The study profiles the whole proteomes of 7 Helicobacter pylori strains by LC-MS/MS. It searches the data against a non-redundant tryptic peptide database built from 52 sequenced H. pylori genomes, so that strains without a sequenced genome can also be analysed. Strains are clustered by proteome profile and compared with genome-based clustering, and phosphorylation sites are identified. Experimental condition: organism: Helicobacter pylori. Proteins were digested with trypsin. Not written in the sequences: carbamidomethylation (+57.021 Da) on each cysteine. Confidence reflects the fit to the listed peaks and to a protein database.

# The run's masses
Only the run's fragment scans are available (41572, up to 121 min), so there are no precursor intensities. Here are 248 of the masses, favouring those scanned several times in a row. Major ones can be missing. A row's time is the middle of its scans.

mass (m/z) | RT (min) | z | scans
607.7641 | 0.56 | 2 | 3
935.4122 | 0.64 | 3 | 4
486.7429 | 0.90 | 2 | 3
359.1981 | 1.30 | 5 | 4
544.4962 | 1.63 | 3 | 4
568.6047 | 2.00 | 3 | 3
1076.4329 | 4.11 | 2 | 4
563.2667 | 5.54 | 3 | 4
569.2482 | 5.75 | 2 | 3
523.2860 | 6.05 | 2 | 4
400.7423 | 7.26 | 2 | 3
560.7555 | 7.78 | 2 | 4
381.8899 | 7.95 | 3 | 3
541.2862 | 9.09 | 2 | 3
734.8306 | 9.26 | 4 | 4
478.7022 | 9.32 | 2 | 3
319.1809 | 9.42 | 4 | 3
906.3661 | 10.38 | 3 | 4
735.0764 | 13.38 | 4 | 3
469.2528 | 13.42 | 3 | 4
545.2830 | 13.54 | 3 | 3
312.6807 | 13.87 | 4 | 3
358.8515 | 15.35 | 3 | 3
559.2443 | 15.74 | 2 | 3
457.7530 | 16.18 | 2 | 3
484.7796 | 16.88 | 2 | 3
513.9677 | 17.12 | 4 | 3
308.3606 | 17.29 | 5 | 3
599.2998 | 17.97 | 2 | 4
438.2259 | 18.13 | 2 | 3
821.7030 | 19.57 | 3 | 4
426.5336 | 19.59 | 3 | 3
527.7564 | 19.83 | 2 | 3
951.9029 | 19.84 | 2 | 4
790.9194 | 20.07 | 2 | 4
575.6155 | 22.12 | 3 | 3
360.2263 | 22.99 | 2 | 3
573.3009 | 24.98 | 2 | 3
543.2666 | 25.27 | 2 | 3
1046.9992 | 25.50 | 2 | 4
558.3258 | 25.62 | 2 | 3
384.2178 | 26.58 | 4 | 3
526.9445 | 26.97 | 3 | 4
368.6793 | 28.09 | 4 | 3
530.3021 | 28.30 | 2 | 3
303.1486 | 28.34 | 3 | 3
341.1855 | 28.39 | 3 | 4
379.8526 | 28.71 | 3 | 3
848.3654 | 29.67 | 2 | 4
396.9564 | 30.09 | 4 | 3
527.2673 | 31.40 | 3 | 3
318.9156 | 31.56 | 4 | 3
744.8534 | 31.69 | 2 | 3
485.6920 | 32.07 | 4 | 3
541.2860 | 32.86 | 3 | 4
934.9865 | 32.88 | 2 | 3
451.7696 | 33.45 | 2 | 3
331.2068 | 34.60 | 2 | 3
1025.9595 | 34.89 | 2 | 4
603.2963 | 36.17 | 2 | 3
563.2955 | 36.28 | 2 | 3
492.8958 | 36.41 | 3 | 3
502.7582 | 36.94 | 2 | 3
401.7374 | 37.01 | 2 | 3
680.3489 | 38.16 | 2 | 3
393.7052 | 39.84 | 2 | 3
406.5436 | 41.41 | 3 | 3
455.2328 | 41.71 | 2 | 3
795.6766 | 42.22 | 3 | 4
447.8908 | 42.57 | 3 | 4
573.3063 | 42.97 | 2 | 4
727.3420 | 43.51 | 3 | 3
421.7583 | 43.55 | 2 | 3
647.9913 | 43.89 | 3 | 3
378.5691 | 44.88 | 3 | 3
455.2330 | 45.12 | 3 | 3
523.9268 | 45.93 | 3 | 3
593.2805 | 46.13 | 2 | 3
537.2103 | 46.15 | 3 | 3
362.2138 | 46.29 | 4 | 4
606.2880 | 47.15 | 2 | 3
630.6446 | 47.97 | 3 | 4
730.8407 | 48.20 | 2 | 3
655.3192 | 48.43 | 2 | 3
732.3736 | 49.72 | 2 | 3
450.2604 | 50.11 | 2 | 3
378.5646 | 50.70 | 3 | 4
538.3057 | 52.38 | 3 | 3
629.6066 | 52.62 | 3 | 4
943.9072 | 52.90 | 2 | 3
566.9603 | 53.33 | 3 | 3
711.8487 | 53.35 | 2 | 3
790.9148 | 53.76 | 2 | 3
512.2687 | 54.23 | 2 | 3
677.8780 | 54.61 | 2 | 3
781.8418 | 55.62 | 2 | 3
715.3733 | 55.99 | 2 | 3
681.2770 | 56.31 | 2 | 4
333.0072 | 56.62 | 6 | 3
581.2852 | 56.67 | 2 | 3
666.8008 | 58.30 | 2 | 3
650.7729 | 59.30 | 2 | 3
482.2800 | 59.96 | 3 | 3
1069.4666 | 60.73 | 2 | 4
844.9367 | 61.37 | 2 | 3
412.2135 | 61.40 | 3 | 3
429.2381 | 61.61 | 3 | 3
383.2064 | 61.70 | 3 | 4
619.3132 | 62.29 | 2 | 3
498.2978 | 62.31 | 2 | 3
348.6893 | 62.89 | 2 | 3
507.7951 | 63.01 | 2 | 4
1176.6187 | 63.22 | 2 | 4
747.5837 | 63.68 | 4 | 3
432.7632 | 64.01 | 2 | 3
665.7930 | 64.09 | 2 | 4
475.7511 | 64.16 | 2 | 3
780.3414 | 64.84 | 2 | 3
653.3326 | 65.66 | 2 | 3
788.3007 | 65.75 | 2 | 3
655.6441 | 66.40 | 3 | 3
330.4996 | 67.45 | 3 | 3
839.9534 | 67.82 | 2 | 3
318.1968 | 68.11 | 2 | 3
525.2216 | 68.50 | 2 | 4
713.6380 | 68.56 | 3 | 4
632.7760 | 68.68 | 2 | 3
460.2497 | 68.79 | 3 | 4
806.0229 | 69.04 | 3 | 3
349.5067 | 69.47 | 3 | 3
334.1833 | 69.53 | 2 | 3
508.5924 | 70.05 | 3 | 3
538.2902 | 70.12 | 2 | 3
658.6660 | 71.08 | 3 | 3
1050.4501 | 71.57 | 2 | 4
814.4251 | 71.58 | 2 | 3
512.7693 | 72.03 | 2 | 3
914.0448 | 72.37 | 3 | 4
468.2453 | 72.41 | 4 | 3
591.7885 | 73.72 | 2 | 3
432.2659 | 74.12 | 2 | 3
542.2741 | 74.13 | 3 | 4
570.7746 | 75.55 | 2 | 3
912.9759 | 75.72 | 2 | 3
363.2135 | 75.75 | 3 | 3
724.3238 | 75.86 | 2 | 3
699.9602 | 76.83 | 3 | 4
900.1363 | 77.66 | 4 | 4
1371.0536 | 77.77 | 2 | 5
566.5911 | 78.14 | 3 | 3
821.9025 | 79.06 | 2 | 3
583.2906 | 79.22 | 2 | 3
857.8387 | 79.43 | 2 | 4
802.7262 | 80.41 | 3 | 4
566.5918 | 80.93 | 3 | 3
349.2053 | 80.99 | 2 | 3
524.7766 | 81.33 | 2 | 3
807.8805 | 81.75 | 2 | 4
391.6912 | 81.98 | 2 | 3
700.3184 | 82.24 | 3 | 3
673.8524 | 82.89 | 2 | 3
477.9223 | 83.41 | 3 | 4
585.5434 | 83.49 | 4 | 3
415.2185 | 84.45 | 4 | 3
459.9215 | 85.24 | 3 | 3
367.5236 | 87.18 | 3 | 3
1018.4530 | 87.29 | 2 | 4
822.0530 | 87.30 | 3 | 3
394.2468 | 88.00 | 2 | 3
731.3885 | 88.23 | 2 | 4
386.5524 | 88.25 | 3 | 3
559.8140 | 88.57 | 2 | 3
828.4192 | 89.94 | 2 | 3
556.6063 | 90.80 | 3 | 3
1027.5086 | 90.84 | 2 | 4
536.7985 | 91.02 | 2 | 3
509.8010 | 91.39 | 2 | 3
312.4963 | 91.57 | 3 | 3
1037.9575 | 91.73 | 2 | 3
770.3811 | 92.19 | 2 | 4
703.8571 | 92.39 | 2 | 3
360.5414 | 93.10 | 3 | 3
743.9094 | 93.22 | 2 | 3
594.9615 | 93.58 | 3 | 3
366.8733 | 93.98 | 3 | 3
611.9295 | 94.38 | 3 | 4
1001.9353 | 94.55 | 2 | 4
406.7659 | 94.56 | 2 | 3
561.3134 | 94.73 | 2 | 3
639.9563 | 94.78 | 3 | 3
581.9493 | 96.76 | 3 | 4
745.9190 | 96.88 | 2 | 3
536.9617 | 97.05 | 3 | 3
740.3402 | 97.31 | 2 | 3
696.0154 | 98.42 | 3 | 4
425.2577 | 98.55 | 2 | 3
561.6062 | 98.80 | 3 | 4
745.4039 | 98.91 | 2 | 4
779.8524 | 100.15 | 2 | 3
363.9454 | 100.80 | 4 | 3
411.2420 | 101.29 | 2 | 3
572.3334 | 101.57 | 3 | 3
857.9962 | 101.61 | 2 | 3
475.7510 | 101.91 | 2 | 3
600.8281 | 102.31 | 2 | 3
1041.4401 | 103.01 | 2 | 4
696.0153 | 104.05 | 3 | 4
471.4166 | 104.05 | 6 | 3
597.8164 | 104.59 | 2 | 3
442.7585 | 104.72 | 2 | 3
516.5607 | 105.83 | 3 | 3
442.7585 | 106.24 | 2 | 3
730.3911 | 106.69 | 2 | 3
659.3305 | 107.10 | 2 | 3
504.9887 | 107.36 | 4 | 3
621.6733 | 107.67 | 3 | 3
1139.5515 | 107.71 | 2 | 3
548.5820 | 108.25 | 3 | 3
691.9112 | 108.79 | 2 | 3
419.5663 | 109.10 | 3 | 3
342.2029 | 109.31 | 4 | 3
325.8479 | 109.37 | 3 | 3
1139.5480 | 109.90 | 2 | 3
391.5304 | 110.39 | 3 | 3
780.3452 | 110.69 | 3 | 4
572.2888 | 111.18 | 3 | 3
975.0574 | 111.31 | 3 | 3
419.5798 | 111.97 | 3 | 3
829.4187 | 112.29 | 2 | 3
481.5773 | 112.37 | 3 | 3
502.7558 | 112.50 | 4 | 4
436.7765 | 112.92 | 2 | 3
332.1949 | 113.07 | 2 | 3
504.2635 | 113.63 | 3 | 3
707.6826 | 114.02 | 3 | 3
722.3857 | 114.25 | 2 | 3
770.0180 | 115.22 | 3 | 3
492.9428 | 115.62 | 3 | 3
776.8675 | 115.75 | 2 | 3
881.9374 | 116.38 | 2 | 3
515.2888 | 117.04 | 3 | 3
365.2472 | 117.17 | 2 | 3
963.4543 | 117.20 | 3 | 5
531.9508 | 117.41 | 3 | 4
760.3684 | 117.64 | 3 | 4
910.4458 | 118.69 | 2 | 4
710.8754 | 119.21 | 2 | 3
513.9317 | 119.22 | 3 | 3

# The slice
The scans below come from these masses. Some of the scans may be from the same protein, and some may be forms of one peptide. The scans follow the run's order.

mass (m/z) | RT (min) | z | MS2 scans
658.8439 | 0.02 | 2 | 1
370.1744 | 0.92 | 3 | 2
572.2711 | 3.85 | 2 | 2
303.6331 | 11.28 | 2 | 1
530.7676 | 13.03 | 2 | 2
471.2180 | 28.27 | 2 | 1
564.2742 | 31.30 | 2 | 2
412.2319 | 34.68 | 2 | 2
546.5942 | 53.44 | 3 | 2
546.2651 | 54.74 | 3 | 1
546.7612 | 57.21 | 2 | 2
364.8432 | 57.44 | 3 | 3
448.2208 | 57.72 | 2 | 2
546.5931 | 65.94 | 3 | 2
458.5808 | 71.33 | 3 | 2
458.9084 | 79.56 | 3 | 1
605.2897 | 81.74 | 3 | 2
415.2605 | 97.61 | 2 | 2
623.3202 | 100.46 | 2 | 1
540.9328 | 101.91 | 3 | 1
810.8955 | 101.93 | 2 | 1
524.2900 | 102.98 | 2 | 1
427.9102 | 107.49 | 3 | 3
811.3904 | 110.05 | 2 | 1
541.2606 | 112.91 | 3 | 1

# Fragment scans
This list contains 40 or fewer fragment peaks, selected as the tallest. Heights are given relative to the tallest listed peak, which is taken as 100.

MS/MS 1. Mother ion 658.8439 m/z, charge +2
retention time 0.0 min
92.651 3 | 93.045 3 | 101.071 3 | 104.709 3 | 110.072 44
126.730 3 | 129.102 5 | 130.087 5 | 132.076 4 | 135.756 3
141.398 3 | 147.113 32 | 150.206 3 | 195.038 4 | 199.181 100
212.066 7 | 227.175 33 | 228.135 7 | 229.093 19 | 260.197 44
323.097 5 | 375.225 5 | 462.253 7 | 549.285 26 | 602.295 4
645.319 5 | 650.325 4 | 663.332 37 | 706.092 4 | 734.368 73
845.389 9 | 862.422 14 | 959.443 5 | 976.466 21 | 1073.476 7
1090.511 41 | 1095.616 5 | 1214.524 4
Marked peaks:
147.11  y1 +K
260.20  y2 +I
375.23  y3 +D
462.25  y4 +S
549.29  y5 +S
663.33  y6 +N
734.37  y7 +A
862.42  y8 +Q
976.47  y9 +N
1090.51  y10 +N
602.30  y11^2 +L
227.18  b2 +LL
129.10  y1-18
130.09  y1-17
645.32  y6-18
845.39  y8-17
959.44  y9-17
1073.48  y10-17
199.18  a2
650.33  prec-17^2
228.14  int LN
229.09  int NN
101.07  Imm-Q
Best hit: LLNNQANSSDIK (99%)

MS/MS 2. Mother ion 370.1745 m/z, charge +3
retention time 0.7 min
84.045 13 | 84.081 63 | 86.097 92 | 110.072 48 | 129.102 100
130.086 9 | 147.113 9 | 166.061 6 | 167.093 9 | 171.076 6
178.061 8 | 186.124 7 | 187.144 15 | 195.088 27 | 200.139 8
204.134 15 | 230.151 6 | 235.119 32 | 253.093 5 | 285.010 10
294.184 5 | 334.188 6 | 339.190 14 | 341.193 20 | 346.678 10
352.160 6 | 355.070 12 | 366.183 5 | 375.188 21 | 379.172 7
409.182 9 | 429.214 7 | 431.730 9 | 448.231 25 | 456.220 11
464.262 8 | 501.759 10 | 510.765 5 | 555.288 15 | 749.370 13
Marked peaks:
147.11  y1 +K
294.18  y2 +F
129.10  y1-18
130.09  y1-17
429.21  y7-17^2
171.08  b2-64
84.05  Imm-Q-17
84.08  Imm-K-17
86.10  Imm-L/I
110.07  Imm-H
Best hit: SM(ox)QDSLHFK (90%)

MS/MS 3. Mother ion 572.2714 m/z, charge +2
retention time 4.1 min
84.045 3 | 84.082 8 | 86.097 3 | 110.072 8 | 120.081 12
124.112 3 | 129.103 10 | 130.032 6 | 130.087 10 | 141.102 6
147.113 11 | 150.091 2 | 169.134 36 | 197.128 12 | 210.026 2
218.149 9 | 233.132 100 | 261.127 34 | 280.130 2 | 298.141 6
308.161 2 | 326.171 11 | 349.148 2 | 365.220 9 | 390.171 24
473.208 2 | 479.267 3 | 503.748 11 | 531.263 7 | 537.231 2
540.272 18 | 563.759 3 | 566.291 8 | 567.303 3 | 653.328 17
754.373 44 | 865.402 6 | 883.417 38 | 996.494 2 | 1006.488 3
Marked peaks:
147.11  y1 +K
218.15  y2 +A
365.22  y3 +F
479.27  y4 +N
566.29  y5 +S
653.33  y6 +S
754.37  y7 +T
883.42  y8 +E
996.49  y9 +L
261.13  b2 +M(ox)L
390.17  b3 +E
129.10  y1-18
130.09  y1-17
865.40  y8-18
197.13  b2-64
326.17  b3-64
473.21  b4-18
233.13  a2
540.27  prec-64^2
563.76  prec-17^2
349.15  int SNF
84.05  Imm-E-18
84.08  Imm-K-17
86.10  Imm-L/I
120.08  Imm-F
Best hit: M(ox)LETSSNFAK (99%)

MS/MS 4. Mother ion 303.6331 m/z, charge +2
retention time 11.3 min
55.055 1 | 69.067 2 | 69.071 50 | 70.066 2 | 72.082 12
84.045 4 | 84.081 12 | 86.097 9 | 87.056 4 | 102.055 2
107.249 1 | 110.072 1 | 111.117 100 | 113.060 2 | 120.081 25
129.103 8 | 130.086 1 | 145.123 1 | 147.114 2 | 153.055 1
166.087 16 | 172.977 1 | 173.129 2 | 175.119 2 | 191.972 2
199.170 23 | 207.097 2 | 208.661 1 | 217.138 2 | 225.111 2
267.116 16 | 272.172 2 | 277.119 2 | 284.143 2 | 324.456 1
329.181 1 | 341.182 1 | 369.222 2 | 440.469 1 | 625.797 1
Marked peaks: none
Best hit: no peptide assigned

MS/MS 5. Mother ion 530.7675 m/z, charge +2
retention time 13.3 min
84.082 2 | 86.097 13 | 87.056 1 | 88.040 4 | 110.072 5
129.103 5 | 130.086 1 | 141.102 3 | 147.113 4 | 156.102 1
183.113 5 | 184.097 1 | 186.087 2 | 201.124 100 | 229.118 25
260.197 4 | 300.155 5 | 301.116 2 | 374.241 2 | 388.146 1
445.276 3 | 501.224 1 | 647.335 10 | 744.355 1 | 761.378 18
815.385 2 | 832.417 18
Marked peaks:
147.11  y1 +K
260.20  y2 +L
374.24  y3 +N
445.28  y4 +A
647.34  y6 +DS
761.38  y7 +N
832.42  y8 +A
229.12  b2 +DL
300.16  b3 +A
129.10  y1-18
130.09  y1-17
744.36  y7-17
815.39  y8-17
88.04  a1
201.12  a2
186.09  int AN
301.12  int AND
388.15  int ANDS
84.08  Imm-K-17
86.10  Imm-L/I
87.06  Imm-N
Best hit: DLANDSANLK (99%)

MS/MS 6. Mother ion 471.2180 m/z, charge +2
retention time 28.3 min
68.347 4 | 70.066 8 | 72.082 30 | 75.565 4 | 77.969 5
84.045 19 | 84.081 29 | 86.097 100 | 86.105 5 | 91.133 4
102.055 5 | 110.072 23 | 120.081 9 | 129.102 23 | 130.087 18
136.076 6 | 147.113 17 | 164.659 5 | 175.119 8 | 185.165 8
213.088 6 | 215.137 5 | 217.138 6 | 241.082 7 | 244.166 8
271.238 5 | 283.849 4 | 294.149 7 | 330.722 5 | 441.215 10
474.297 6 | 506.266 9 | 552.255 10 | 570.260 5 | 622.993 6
Marked peaks:
147.11  y1 +K
294.15  y2 +M(ox)
441.22  y3 +F
570.26  y4 +E
129.10  y1-18
130.09  y1-17
552.26  y4-18
241.08  b2-18
102.06  a1
84.05  Imm-E-18
84.08  Imm-K-17
86.10  Imm-L/I
120.08  Imm-F
Best hit: EEIEFM(ox)K (99%)

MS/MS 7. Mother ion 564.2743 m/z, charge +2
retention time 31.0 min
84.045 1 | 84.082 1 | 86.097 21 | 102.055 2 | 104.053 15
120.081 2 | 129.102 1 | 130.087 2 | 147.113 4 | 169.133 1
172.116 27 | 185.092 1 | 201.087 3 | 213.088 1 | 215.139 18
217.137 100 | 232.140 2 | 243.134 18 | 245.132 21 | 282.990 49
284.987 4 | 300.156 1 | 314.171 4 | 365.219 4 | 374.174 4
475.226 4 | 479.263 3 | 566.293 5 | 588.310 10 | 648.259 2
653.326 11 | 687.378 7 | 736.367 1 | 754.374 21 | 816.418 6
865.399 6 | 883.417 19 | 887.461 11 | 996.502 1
Relative to scan 3, this peptide measures about 15.99 Da lighter. Recurring here: that scan's y1, y3, y4, y5, y6, y7, y8 and y9. Shifted by that mass: scan 3's b2 to 245.13, b3 to 374.17.
Marked peaks:
147.11  y1 +K
365.22  y3 +FA
479.26  y4 +N
566.29  y5 +S
653.33  y6 +S
754.37  y7 +T
883.42  y8 +E
996.50  y9 +L
245.13  b2 +ML
374.17  b3 +E
475.23  b4 +T
129.10  y1-18
130.09  y1-17
736.37  y7-18
865.40  y8-18
217.14  a2
215.14  int LE-28
243.13  int LE
84.05  Imm-E-18
84.08  Imm-K-17
86.10  Imm-L/I
102.06  Imm-E
104.05  Imm-M
120.08  Imm-F
Best hit: MLETSSNFAK (99%)

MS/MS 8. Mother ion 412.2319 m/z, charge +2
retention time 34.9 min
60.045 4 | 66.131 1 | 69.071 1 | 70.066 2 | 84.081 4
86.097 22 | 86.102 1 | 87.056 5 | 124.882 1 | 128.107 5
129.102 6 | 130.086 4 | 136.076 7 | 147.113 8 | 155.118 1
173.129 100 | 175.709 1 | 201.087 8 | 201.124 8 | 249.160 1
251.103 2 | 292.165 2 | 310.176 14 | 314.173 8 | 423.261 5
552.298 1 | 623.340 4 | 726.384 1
Marked peaks:
147.11  y1 +K
310.18  y2 +Y
423.26  y3 +I
552.30  y4 +E
623.34  y5 +A
201.12  b2 +SI
129.10  y1-18
130.09  y1-17
292.17  y2-18
60.05  a1
173.13  a2
201.09  int AE
314.17  int IAE
84.08  Imm-K-17
86.10  Imm-L/I
136.08  Imm-Y
Best hit: SIAEIYK (99%)

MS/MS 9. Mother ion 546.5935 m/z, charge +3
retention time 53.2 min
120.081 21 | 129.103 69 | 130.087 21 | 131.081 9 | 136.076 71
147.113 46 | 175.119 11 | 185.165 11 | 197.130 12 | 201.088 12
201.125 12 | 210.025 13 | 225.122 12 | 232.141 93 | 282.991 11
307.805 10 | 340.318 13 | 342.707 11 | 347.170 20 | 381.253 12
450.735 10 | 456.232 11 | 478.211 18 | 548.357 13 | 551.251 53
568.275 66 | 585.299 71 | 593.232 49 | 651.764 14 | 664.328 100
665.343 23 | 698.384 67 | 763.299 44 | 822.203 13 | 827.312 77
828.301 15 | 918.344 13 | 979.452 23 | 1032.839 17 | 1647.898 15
Marked peaks:
175.12  y1 +R
232.14  y2 +G
347.17  y3 +N(deam)
478.21  y4 +M
593.23  y5 +D
827.31  y7 +SM(ox)
585.30  b5
698.38  b6 +L
568.28  b5-17
Best hit: KVENNLISM(ox)DMN(deam)GR (99%)

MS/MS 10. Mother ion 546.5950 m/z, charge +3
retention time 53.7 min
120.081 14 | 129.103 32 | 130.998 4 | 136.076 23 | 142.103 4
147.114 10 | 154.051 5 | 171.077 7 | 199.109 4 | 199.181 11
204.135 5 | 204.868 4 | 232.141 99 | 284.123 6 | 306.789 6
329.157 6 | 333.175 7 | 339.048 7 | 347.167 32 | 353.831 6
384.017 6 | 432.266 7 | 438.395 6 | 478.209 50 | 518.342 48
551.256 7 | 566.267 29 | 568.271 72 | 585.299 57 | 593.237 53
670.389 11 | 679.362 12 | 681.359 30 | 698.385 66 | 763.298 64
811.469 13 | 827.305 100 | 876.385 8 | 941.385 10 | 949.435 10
Same precursor as scan 9. Recurring here: scan 9's b5, b6, y2, y3, y4, y5 and y7.
Marked peaks:
232.14  y2 +GR
347.17  y3 +N(deam)
478.21  y4 +M
593.24  y5 +D
827.31  y7 +SM(ox)
585.30  b5
698.39  b6 +L
811.47  b7 +I
329.16  y3-18
876.39  y8-64
568.27  b5-17
681.36  b6-17
670.39  a6
Best hit: KVENNLISM(ox)DMN(deam)GR (99%)

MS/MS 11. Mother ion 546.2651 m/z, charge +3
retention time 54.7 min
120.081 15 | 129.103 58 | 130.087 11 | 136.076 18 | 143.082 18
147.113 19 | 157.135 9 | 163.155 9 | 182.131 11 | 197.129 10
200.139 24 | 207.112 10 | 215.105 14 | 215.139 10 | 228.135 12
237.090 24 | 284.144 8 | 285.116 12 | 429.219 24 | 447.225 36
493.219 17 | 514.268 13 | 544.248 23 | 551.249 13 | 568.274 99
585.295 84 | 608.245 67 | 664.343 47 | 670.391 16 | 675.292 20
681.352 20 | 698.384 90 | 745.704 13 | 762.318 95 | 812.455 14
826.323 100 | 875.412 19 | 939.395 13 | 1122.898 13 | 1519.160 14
Against scan 9, the neutral mass is about 0.99 Da lighter. The peaks in common include that scan's b5 and b6. Moved by the same mass: scan 9's y7 to 826.32.
Marked peaks:
493.22  y4
608.25  y5 +D
826.32  y7 +SM
939.40  y8 +I
585.30  b5
698.38  b6 +L
429.22  y4-64
544.25  y5-64
675.29  y6-64
762.32  y7-64
568.27  b5-17
284.14  b5-18^2
681.35  b6-17
670.39  a6
200.14  int NL-28
228.14  int NL
Best hit: KVENNLISMDM(ox)NGR (90%)

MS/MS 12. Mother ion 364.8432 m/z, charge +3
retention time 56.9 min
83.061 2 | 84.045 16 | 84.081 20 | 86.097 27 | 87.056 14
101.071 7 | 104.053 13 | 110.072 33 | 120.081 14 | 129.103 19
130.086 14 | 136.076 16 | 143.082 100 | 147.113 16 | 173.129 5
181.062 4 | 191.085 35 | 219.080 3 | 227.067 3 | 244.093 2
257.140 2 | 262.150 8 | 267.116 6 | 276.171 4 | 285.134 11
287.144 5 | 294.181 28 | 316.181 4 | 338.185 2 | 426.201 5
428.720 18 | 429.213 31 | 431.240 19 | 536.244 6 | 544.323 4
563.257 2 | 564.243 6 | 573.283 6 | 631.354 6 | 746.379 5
Marked peaks:
147.11  y1 +K
294.18  y2 +F
431.24  y3 +H
544.32  y4 +L
631.35  y5 +S
316.18  y5^2
746.38  y6 +D
219.08  b2 +SM
129.10  y1-18
130.09  y1-17
276.17  y2-18
428.72  y7-18^2
429.21  y7-17^2
191.09  a2
244.09  int QD
257.14  int HF-28
285.13  int HF
84.05  Imm-Q-17
84.08  Imm-K-17
86.10  Imm-L/I
101.07  Imm-Q
104.05  Imm-M
110.07  Imm-H
120.08  Imm-F
Best hit: SMQDSLHFK (99%)

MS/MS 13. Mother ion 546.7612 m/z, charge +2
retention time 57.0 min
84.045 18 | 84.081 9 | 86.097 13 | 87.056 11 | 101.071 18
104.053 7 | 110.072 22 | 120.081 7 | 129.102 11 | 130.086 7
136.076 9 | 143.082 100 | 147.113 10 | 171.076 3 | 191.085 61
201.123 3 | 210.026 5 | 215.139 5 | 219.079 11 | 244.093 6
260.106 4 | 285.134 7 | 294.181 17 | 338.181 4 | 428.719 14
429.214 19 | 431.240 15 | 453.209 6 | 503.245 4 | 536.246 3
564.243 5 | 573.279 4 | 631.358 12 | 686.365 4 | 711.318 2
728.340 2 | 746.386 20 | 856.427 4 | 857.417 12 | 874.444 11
Same neutral mass as scan 12, at another charge and at about the same time. The peaks in common include scan 12's b2, y1, y2, y3, y5 and y6.
Marked peaks:
147.11  y1 +K
294.18  y2 +F
431.24  y3 +H
631.36  y5 +SL
746.39  y6 +D
874.44  y7 +Q
503.25  y8^2 +M
219.08  b2 +SM
129.10  y1-18
130.09  y1-17
856.43  y7-18
857.42  y7-17
428.72  y7-18^2
429.21  y7-17^2
191.09  a2
201.12  int SL
244.09  int QD
260.11  int MQ
285.13  int HF
338.18  int SLH
453.21  int DSLH
84.05  Imm-Q-17
84.08  Imm-K-17
86.10  Imm-L/I
101.07  Imm-Q
104.05  Imm-M
110.07  Imm-H
120.08  Imm-F
Best hit: SMQDSLHFK (99%)

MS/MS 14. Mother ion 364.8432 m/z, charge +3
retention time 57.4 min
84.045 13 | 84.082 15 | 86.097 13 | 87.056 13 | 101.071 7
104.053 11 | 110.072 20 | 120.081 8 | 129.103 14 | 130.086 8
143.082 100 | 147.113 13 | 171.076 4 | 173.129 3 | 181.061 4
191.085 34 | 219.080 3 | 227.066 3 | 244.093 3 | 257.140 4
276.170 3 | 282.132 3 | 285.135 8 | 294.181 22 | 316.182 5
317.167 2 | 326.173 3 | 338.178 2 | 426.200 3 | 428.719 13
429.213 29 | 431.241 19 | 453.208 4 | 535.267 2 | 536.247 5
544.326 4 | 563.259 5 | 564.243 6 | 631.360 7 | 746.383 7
Same precursor as scan 12. The peaks in common include scan 12's b2, y1, y2, y3, y4, y5, y5^2 and y6.
Marked peaks:
147.11  y1 +K
294.18  y2 +F
431.24  y3 +H
544.33  y4 +L
631.36  y5 +S
316.18  y5^2
746.38  y6 +D
219.08  b2 +SM
129.10  y1-18
130.09  y1-17
276.17  y2-18
428.72  y7-18^2
429.21  y7-17^2
191.09  a2
244.09  int QD
257.14  int HF-28
285.14  int HF
453.21  int DSLH
84.05  Imm-Q-17
84.08  Imm-K-17
86.10  Imm-L/I
101.07  Imm-Q
104.05  Imm-M
110.07  Imm-H
120.08  Imm-F
Best hit: SMQDSLHFK (99%)

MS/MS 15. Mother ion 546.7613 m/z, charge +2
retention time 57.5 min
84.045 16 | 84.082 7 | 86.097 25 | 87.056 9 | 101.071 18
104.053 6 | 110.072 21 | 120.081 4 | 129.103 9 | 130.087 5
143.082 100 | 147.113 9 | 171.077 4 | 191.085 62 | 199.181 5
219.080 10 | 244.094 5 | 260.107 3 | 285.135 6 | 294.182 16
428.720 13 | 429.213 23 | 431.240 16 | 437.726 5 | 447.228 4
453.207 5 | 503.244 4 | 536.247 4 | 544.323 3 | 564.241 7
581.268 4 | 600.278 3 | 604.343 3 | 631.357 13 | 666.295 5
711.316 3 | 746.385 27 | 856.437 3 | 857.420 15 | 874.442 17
The same precursor as scan 13. Recurring here: scan 13's b2, y1, y2, y3, y5, y6, y7 and y8^2.
Marked peaks:
147.11  y1 +K
294.18  y2 +F
431.24  y3 +H
544.32  y4 +L
631.36  y5 +S
746.39  y6 +D
874.44  y7 +Q
437.73  y7^2
503.24  y8^2 +M
219.08  b2 +SM
129.10  y1-18
130.09  y1-17
856.44  y7-18
857.42  y7-17
428.72  y7-18^2
429.21  y7-17^2
191.09  a2
244.09  int QD
260.11  int MQ
285.14  int HF
453.21  int DSLH
84.05  Imm-Q-17
84.08  Imm-K-17
86.10  Imm-L/I
101.07  Imm-Q
104.05  Imm-M
110.07  Imm-H
120.08  Imm-F
Best hit: SMQDSLHFK (99%)

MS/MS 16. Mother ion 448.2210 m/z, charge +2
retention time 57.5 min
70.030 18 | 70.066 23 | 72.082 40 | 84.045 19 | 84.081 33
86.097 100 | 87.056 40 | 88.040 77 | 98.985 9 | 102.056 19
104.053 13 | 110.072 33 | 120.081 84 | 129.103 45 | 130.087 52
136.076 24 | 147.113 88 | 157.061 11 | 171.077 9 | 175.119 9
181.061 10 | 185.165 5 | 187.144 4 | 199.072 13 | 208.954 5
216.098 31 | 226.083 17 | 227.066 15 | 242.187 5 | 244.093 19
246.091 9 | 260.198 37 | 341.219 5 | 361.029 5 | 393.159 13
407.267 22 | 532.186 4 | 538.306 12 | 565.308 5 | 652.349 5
Marked peaks:
147.11  y1 +K
260.20  y2 +L
407.27  y3 +F
538.31  y4 +M
652.35  y5 +N
244.09  b2 +NE
129.10  y1-18
130.09  y1-17
242.19  y2-18
226.08  b2-18
227.07  b2-17
87.06  a1
216.10  a2
246.09  int NM
393.16  int NMF
84.05  Imm-E-18
84.08  Imm-K-17
86.10  Imm-L/I
102.06  Imm-E
104.05  Imm-M
120.08  Imm-F
Best hit: NENMFLK (99%)

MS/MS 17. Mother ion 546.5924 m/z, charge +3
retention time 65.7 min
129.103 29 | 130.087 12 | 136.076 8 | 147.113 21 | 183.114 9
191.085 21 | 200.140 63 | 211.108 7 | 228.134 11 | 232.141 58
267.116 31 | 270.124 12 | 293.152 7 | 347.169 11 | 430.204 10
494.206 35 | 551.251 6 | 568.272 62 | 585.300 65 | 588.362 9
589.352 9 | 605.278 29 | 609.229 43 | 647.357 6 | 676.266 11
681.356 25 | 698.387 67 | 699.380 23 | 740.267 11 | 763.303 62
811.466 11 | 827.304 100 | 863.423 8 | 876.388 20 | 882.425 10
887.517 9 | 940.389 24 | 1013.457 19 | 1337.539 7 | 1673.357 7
Same precursor as scan 9, but 13 min later. A modification may sit on another residue here, which would move the fragments between the two sites. The peaks in common include scan 9's b5, b6, y2, y3 and y7.
Marked peaks:
232.14  y2 +GR
347.17  y3 +N(deam)
494.21  y4 +M(ox)
609.23  y5 +D
740.27  y6 +M
827.30  y7 +S
940.39  y8 +I
585.30  b5
293.15  b5^2
698.39  b6 +L
811.47  b7 +I
430.20  y4-64
763.30  y7-64
876.39  y8-64
568.27  b5-17
681.36  b6-17
200.14  int NL-28
228.13  int NL
Best hit: KVENNLISMDM(ox)N(deam)GR (99%)

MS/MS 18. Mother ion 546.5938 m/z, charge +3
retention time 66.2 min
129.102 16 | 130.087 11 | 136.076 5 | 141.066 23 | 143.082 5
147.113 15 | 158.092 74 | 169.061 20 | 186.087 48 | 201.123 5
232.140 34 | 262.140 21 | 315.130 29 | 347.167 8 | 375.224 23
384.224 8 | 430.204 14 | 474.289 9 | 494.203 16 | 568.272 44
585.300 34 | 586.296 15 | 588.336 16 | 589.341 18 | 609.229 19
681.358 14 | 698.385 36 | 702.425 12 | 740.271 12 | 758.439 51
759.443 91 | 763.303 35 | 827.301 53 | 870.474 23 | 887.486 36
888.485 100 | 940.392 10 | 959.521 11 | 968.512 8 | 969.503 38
Same precursor as scan 9, but 13 min later. A modification may sit on another residue here, which would move the fragments between the two sites. Recurring here: scan 9's b5, b6, y2, y3 and y7.
Marked peaks:
232.14  y2 +GR
347.17  y3 +N(deam)
494.20  y4 +M(ox)
609.23  y5 +D
740.27  y6 +M
827.30  y7 +S
940.39  y8 +I
585.30  b5
698.39  b6 +L
158.09  y1-17
430.20  y4-64
763.30  y7-64
568.27  b5-17
681.36  b6-17
Best hit: KVENNLISMDM(ox)N(deam)GR (99%)

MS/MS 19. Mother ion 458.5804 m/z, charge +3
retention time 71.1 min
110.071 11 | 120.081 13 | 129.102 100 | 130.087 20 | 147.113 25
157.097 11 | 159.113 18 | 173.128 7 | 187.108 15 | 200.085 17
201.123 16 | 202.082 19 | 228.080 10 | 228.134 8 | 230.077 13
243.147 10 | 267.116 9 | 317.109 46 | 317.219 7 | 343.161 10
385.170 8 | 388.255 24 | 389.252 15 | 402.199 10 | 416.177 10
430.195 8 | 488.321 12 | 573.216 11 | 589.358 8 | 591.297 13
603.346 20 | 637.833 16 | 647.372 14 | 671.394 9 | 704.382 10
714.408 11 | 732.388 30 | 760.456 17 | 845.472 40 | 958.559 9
Marked peaks:
147.11  y1 +K
389.25  y3 +NK
488.32  y4 +V
603.35  y5 +D
732.39  y6 +E
845.47  y7 +L
958.56  y8 +I
637.83  y11^2 +SND
187.11  b2 +VS
416.18  b4 +ND
129.10  y1-18
130.09  y1-17
159.11  a2
317.11  int SND
343.16  int NDI
430.20  int SNDI
Best hit: VSNDILEDVNKK (99%)

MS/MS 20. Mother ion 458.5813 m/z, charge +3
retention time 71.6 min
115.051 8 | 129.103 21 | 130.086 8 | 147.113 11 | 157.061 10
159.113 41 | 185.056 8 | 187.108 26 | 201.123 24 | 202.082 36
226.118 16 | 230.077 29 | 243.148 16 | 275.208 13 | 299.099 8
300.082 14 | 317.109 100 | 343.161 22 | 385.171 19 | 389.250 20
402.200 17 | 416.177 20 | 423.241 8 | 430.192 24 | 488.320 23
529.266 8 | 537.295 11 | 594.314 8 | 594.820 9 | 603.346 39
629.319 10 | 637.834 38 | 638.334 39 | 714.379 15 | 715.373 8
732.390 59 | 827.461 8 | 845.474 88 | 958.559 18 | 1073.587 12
The same precursor as scan 19. The peaks in common include scan 19's y1, y3, y4, y5, y6, y7, y8 and y11^2.
Marked peaks:
147.11  y1 +K
275.21  y2 +K
389.25  y3 +N
488.32  y4 +V
603.35  y5 +D
732.39  y6 +E
845.47  y7 +L
423.24  y7^2
958.56  y8 +I
1073.59  y9 +D
537.30  y9^2
594.31  y10^2 +N
637.83  y11^2 +S
187.11  b2 +VS
416.18  b4 +ND
529.27  b5 +I
129.10  y1-18
130.09  y1-17
714.38  y6-18
827.46  y7-18
629.32  y11-17^2
159.11  a2
202.08  int SN
230.08  int ND
243.15  int NK
299.10  int SND-18
317.11  int SND
343.16  int NDI
430.19  int SNDI
594.82  y10^2 13C
638.33  y11^2 13C
Best hit: VSNDILEDVNKK (99%)

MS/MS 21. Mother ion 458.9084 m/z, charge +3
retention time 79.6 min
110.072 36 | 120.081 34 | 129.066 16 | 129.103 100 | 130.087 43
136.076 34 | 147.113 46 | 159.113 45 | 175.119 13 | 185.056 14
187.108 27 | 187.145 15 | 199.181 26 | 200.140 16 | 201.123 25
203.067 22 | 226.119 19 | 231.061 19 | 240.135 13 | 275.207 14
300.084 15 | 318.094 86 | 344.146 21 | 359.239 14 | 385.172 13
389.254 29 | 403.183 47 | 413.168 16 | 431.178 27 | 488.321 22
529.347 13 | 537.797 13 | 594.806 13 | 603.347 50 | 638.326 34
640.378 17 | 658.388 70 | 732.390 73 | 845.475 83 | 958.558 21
Relative to scan 20, the neutral mass is about 0.98 Da heavier. The peaks in common include scan 20's y1, y2, y3, y4, y5, y6, y7 and y8. Shifted by that mass, divided by the ion's charge: that scan's y10^2 to 594.81, y11^2 to 638.33.
Marked peaks:
147.11  y1 +K
275.21  y2 +K
389.25  y3 +N
488.32  y4 +V
603.35  y5 +D
732.39  y6 +E
845.48  y7 +L
958.56  y8 +I
594.81  y10^2 +N(deam)D
638.33  y11^2 +S
187.11  b2 +VS
129.10  y1-18
130.09  y1-17
159.11  a2
300.08  int SN(deam)D-18
318.09  int SN(deam)D
344.15  int N(deam)DI
431.18  int SN(deam)DI
Best hit: VSN(deam)DILEDVNKK (90%)

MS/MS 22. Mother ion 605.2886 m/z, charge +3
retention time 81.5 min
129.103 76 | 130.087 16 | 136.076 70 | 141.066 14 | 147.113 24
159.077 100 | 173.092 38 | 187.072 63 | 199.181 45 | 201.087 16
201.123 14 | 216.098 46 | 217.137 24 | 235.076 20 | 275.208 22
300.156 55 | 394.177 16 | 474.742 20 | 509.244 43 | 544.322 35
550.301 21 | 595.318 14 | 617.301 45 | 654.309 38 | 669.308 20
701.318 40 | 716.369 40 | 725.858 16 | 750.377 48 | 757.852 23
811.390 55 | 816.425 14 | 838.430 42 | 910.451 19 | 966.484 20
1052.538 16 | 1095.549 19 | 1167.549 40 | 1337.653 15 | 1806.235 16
Marked peaks:
147.11  y1 +K
275.21  y2 +K
811.39  y6
910.45  y7 +V
1167.55  y9 +QE
701.32  y11^2 +SM(ox)
757.85  y12^2 +I
187.07  b2 +DA
300.16  b3 +L
129.10  y1-18
130.09  y1-17
725.86  y12-64^2
159.08  a2
136.08  Imm-Y
Best hit: DALISM(ox)QEVYEEDKK (99%)

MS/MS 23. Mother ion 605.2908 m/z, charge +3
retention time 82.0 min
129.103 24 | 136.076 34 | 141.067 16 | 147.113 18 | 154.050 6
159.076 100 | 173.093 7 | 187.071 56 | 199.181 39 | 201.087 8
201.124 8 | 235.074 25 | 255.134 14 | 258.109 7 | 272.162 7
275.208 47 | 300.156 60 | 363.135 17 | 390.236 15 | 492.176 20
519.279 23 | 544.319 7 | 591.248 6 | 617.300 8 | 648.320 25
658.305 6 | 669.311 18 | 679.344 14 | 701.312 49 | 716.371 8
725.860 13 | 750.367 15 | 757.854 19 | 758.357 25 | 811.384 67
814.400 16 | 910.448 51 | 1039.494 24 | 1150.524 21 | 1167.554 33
The same precursor as scan 22. Recurring here: that scan's b3, y1, y2, y6, y7, y9, y11^2 and y12^2.
Marked peaks:
147.11  y1 +K
275.21  y2 +K
390.24  y3 +D
519.28  y4 +E
648.32  y5 +E
811.38  y6 +Y
910.45  y7 +V
1039.49  y8 +E
1167.55  y9 +Q
701.31  y11^2 +SM(ox)
757.85  y12^2 +I
814.40  y13^2 +L
187.07  b2 +DA
300.16  b3 +L
129.10  y1-18
1150.52  y9-17
669.31  y11-64^2
725.86  y12-64^2
159.08  a2
272.16  a3
201.12  int IS
235.07  int SM(ox)
258.11  int QE
363.14  int SM(ox)Q
492.18  int SM(ox)QE
136.08  Imm-Y
758.36  y12^2 13C
Best hit: DALISM(ox)QEVYEEDKK (99%)

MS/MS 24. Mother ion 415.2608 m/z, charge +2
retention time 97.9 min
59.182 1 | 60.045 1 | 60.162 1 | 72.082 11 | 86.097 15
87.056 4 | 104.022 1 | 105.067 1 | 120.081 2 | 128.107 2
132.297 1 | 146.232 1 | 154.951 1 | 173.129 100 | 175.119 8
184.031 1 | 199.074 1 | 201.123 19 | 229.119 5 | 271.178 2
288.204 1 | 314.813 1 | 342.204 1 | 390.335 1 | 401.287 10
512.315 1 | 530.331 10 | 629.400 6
Marked peaks:
175.12  y1 +R
288.20  y2 +I
401.29  y3 +I
530.33  y4 +E
629.40  y5 +V
201.12  b2 +SI
271.18  y2-17
512.32  y4-18
60.05  a1
173.13  a2
229.12  int VE
342.20  int IVE
72.08  Imm-V
86.10  Imm-L/I
Best hit: SIVEIIR (70%); SIVELLR (25%)
I/L variants: identical fragment masses.

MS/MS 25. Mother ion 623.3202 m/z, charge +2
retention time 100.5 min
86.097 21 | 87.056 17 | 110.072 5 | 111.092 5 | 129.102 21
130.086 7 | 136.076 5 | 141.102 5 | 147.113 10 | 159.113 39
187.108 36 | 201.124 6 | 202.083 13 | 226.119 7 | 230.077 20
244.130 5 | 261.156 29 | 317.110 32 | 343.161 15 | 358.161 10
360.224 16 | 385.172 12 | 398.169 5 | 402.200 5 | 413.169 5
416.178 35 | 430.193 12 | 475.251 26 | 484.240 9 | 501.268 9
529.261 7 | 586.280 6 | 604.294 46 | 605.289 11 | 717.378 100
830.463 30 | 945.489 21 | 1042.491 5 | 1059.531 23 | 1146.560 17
Relative to scan 19, the neutral mass is about 128.09 Da lighter. Recurring here: that scan's b2, b4 and y1. Shifted by that mass: scan 19's y3 to 261.16 (y2 here), y4 to 360.22 (y3 here), y5 to 475.25 (y4 here), y6 to 604.29 (y5 here), y7 to 717.38 (y6 here).
Marked peaks:
147.11  y1 +K
261.16  y2 +N
360.22  y3 +V
475.25  y4 +D
604.29  y5 +E
717.38  y6 +L
830.46  y7 +I
945.49  y8 +D
1059.53  y9 +N
1146.56  y10 +S
187.11  b2 +VS
416.18  b4 +ND
529.26  b5 +I
129.10  y1-18
130.09  y1-17
244.13  y2-17
586.28  y5-18
398.17  b4-18
159.11  a2
501.27  a5
202.08  int SN
230.08  int ND
317.11  int SND
343.16  int NDI
358.16  int LED
430.19  int SNDI
86.10  Imm-L/I
87.06  Imm-N
Best hit: VSNDILEDVNK (99%)

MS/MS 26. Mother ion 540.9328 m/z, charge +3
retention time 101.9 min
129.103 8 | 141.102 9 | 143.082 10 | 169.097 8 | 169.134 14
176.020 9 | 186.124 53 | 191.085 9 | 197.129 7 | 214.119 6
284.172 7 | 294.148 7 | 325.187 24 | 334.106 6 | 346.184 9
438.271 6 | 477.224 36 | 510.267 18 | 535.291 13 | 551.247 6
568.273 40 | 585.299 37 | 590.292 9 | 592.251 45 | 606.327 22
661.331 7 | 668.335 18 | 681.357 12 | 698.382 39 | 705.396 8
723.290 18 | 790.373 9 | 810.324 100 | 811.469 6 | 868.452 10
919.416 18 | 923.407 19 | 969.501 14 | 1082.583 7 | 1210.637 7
Relative to scan 11, the neutral mass is about 16.00 Da lighter. The peaks in common include that scan's b5 and b6. Shifted by that mass: that scan's y4 to 477.22, y5 to 592.25, y7 to 810.32, y8 to 923.41.
Marked peaks:
346.18  y3 +NGR
477.22  y4 +M
592.25  y5 +D
723.29  y6 +M
810.32  y7 +S
923.41  y8 +I
585.30  b5
698.38  b6 +L
811.47  b7 +I
568.27  b5-17
681.36  b6-17
334.11  int SMD
Best hit: KVENNLISMDMNGR (99%)

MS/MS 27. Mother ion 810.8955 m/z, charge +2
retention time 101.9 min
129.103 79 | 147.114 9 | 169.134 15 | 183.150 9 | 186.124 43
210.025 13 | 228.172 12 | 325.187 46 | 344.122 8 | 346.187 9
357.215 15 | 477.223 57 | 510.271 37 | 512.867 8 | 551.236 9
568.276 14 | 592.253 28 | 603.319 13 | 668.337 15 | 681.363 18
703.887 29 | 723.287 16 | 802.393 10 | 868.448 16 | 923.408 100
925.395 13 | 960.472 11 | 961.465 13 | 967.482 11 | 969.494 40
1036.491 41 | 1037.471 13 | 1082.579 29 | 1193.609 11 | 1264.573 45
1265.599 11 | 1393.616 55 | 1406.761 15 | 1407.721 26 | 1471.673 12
The same neutral mass as scan 26, at another charge and at about the same time. The peaks in common include that scan's y3, y4, y5, y6 and y8.
Marked peaks:
346.19  y3 +NGR
477.22  y4 +M
592.25  y5 +D
723.29  y6 +M
923.41  y8 +IS
1036.49  y9 +L
1264.57  y11 +NN
1393.62  y12 +E
228.17  b2 +KV
357.22  b3 +E
568.28  b5-17
681.36  b6-17
802.39  prec-17^2
Best hit: KVENNLISMDMNGR (99%)

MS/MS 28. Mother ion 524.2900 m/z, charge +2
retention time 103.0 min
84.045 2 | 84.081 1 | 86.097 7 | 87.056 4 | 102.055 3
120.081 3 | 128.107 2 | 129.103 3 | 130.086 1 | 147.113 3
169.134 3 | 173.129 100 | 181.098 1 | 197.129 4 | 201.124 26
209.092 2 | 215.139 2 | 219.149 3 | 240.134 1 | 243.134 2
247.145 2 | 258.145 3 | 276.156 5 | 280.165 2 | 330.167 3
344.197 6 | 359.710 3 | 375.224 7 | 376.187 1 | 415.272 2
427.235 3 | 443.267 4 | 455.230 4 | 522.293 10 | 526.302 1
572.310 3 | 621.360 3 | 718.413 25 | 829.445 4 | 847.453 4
Marked peaks:
147.11  y1 +K
276.16  y2 +E
375.22  y3 +V
522.29  y4 +F
621.36  y5 +V
718.41  y6 +P
359.71  y6^2
847.45  y7 +E
201.12  b2 +SL
330.17  b3 +E
129.10  y1-18
130.09  y1-17
258.15  y2-18
829.45  y7-18
173.13  a2
169.13  int PV-28
197.13  int PV
215.14  int LE-28
219.15  int VF-28
243.13  int LE
247.15  int VF
344.20  int PVF
376.19  int FVE
443.27  int PVFV
572.31  int PVFVE
84.05  Imm-E-18
84.08  Imm-K-17
86.10  Imm-L/I
102.06  Imm-E
120.08  Imm-F
Best hit: SLEPVFVEK (99%)

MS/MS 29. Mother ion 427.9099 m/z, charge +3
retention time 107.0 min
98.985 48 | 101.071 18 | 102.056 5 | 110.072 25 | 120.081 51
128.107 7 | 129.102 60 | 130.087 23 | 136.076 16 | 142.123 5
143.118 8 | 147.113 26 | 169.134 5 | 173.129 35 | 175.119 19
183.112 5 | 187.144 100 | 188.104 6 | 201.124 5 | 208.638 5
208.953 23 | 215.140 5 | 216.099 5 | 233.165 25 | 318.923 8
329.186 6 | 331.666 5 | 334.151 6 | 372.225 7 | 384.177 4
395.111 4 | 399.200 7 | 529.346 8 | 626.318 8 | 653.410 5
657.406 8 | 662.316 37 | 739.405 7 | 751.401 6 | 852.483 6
Marked peaks:
147.11  y1 +K
399.20  y3 +HD
626.32  y5 +NL
739.41  y6 +L
852.48  y7 +I
215.14  b2 +TI
329.19  b3 +N
129.10  y1-18
130.09  y1-17
187.14  a2
110.07  Imm-H
Best hit: TINTILNLHDK (99%)

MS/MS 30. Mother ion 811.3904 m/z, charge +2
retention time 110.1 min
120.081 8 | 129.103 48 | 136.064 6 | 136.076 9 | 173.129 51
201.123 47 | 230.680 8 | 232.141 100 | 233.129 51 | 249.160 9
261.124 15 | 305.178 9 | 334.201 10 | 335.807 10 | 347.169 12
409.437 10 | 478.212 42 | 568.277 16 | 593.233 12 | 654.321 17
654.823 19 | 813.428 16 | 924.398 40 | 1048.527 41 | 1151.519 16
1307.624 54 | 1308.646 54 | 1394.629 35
Relative to scan 26, the neutral mass is about 0.99 Da heavier. Shifted by that mass: that scan's y3 to 347.17, y4 to 478.21, y5 to 593.23, y8 to 924.40.
Marked peaks:
232.14  y2 +GR
347.17  y3 +N(deam)
478.21  y4 +M
593.23  y5 +D
924.40  y8 +ISM
1151.52  y10 +NL
1394.63  y12 +EN
568.28  b5-17
Best hit: KVENNLISMDMN(deam)GR (99%)

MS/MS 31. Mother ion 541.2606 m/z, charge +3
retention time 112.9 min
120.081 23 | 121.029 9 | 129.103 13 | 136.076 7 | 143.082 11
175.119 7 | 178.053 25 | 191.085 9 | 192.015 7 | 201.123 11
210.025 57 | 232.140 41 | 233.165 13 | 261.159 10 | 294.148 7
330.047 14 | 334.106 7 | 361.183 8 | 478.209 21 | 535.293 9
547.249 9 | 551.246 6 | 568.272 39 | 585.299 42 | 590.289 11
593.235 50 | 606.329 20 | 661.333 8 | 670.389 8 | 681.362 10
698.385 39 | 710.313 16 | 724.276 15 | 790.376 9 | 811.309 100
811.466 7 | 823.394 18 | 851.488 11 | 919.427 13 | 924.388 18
Same neutral mass as scan 30, in a different charge state, but 3 min later. The peaks in common include scan 30's y2, y4, y5 and y8.
Marked peaks:
175.12  y1 +R
232.14  y2 +G
478.21  y4 +MN(deam)
593.24  y5 +D
724.28  y6 +M
811.31  y7 +S
924.39  y8 +I
585.30  b5
698.39  b6 +L
811.47  b7 +I
568.27  b5-17
681.36  b6-17
670.39  a6
201.12  int IS
334.11  int SMD
Best hit: KVENNLISMDMN(deam)GR (98%)

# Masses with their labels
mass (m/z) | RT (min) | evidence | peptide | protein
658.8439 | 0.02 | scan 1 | LLNNQANSSDIK | a variant or close relative of Methyl-accepting chemotaxis protein (A0A3N5CDL4)
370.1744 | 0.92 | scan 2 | SM(ox)QDSLHFK | Methyl-accepting chemotaxis protein (A0A3N5CDL4)
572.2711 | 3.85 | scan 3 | M(ox)LETSSNFAK | Methyl-accepting chemotaxis protein (A0A3N5CDL4)
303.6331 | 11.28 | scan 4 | unknown | -
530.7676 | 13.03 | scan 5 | DLANDSANLK | Methyl-accepting chemotaxis protein (A0A3N5CDL4)
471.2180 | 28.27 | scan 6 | EEIEFM(ox)K | DUF3972 domain-containing protein (A0AAW9KRI1)
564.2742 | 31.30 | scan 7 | MLETSSNFAK | Methyl-accepting chemotaxis protein (A0A3N5CDL4)
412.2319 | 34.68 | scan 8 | SIAEIYK | Methyl-accepting chemotaxis protein (A0A3N5CDL4)
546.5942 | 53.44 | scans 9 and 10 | KVENNLISM(ox)DMN(deam)GR | DUF3972 domain-containing protein (A0AAW9KRI1)
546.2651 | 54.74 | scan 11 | KVENNLISMDM(ox)NGR | DUF3972 domain-containing protein (A0AAW9KRI1)
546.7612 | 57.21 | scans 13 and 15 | SMQDSLHFK | Methyl-accepting chemotaxis protein (A0A3N5CDL4)
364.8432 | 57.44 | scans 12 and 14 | SMQDSLHFK | Methyl-accepting chemotaxis protein (A0A3N5CDL4)
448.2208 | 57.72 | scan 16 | NENMFLK | DUF3972 domain-containing protein (A0AAW9KRI1)
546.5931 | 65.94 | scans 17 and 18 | KVENNLISMDM(ox)N(deam)GR | DUF3972 domain-containing protein (A0AAW9KRI1)
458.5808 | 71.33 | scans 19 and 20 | VSNDILEDVNKK | Methyl-accepting chemotaxis protein (A0A3N5CDL4)
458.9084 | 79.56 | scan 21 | VSN(deam)DILEDVNKK | Methyl-accepting chemotaxis protein (A0A3N5CDL4)
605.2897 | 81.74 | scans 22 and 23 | DALISM(ox)QEVYEEDKK | DUF3972 domain-containing protein (A0AAW9KRI1)
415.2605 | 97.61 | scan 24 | SIVEIIR (I or L uncertain) | Methyl-accepting chemotaxis protein (A0A3N5CDL4)
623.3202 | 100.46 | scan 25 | VSNDILEDVNK | Methyl-accepting chemotaxis protein (A0A3N5CDL4)
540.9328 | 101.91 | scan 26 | KVENNLISMDMNGR | DUF3972 domain-containing protein (A0AAW9KRI1)
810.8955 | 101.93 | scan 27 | KVENNLISMDMNGR | DUF3972 domain-containing protein (A0AAW9KRI1)
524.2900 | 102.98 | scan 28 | SLEPVFVEK | DUF3972 domain-containing protein (A0AAW9KRI1)
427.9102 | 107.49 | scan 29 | TINTILNLHDK | DUF3972 domain-containing protein (A0AAW9KRI1)
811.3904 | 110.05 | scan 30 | KVENNLISMDMN(deam)GR | DUF3972 domain-containing protein (A0AAW9KRI1)
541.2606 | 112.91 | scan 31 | KVENNLISMDMN(deam)GR | DUF3972 domain-containing protein (A0AAW9KRI1)

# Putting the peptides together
- Scans 1, 2, 3, 5, 7, 8, 12, 13, 14, 15, 19, 20, 21, 24 and 25: 8 peptides of Methyl-accepting chemotaxis protein (EGW01_07350, A0A3N5CDL4) or of its close relatives.
- Scans 6, 9, 10, 11, 16, 17, 18, 22, 23, 26, 27, 28, 29, 30 and 31: 6 peptides of DUF3972 domain-containing protein (RGC63_02320, A0AAW9KRI1). These scans cover residues 89-122, 136-157 and 171-177 of its 196 residues.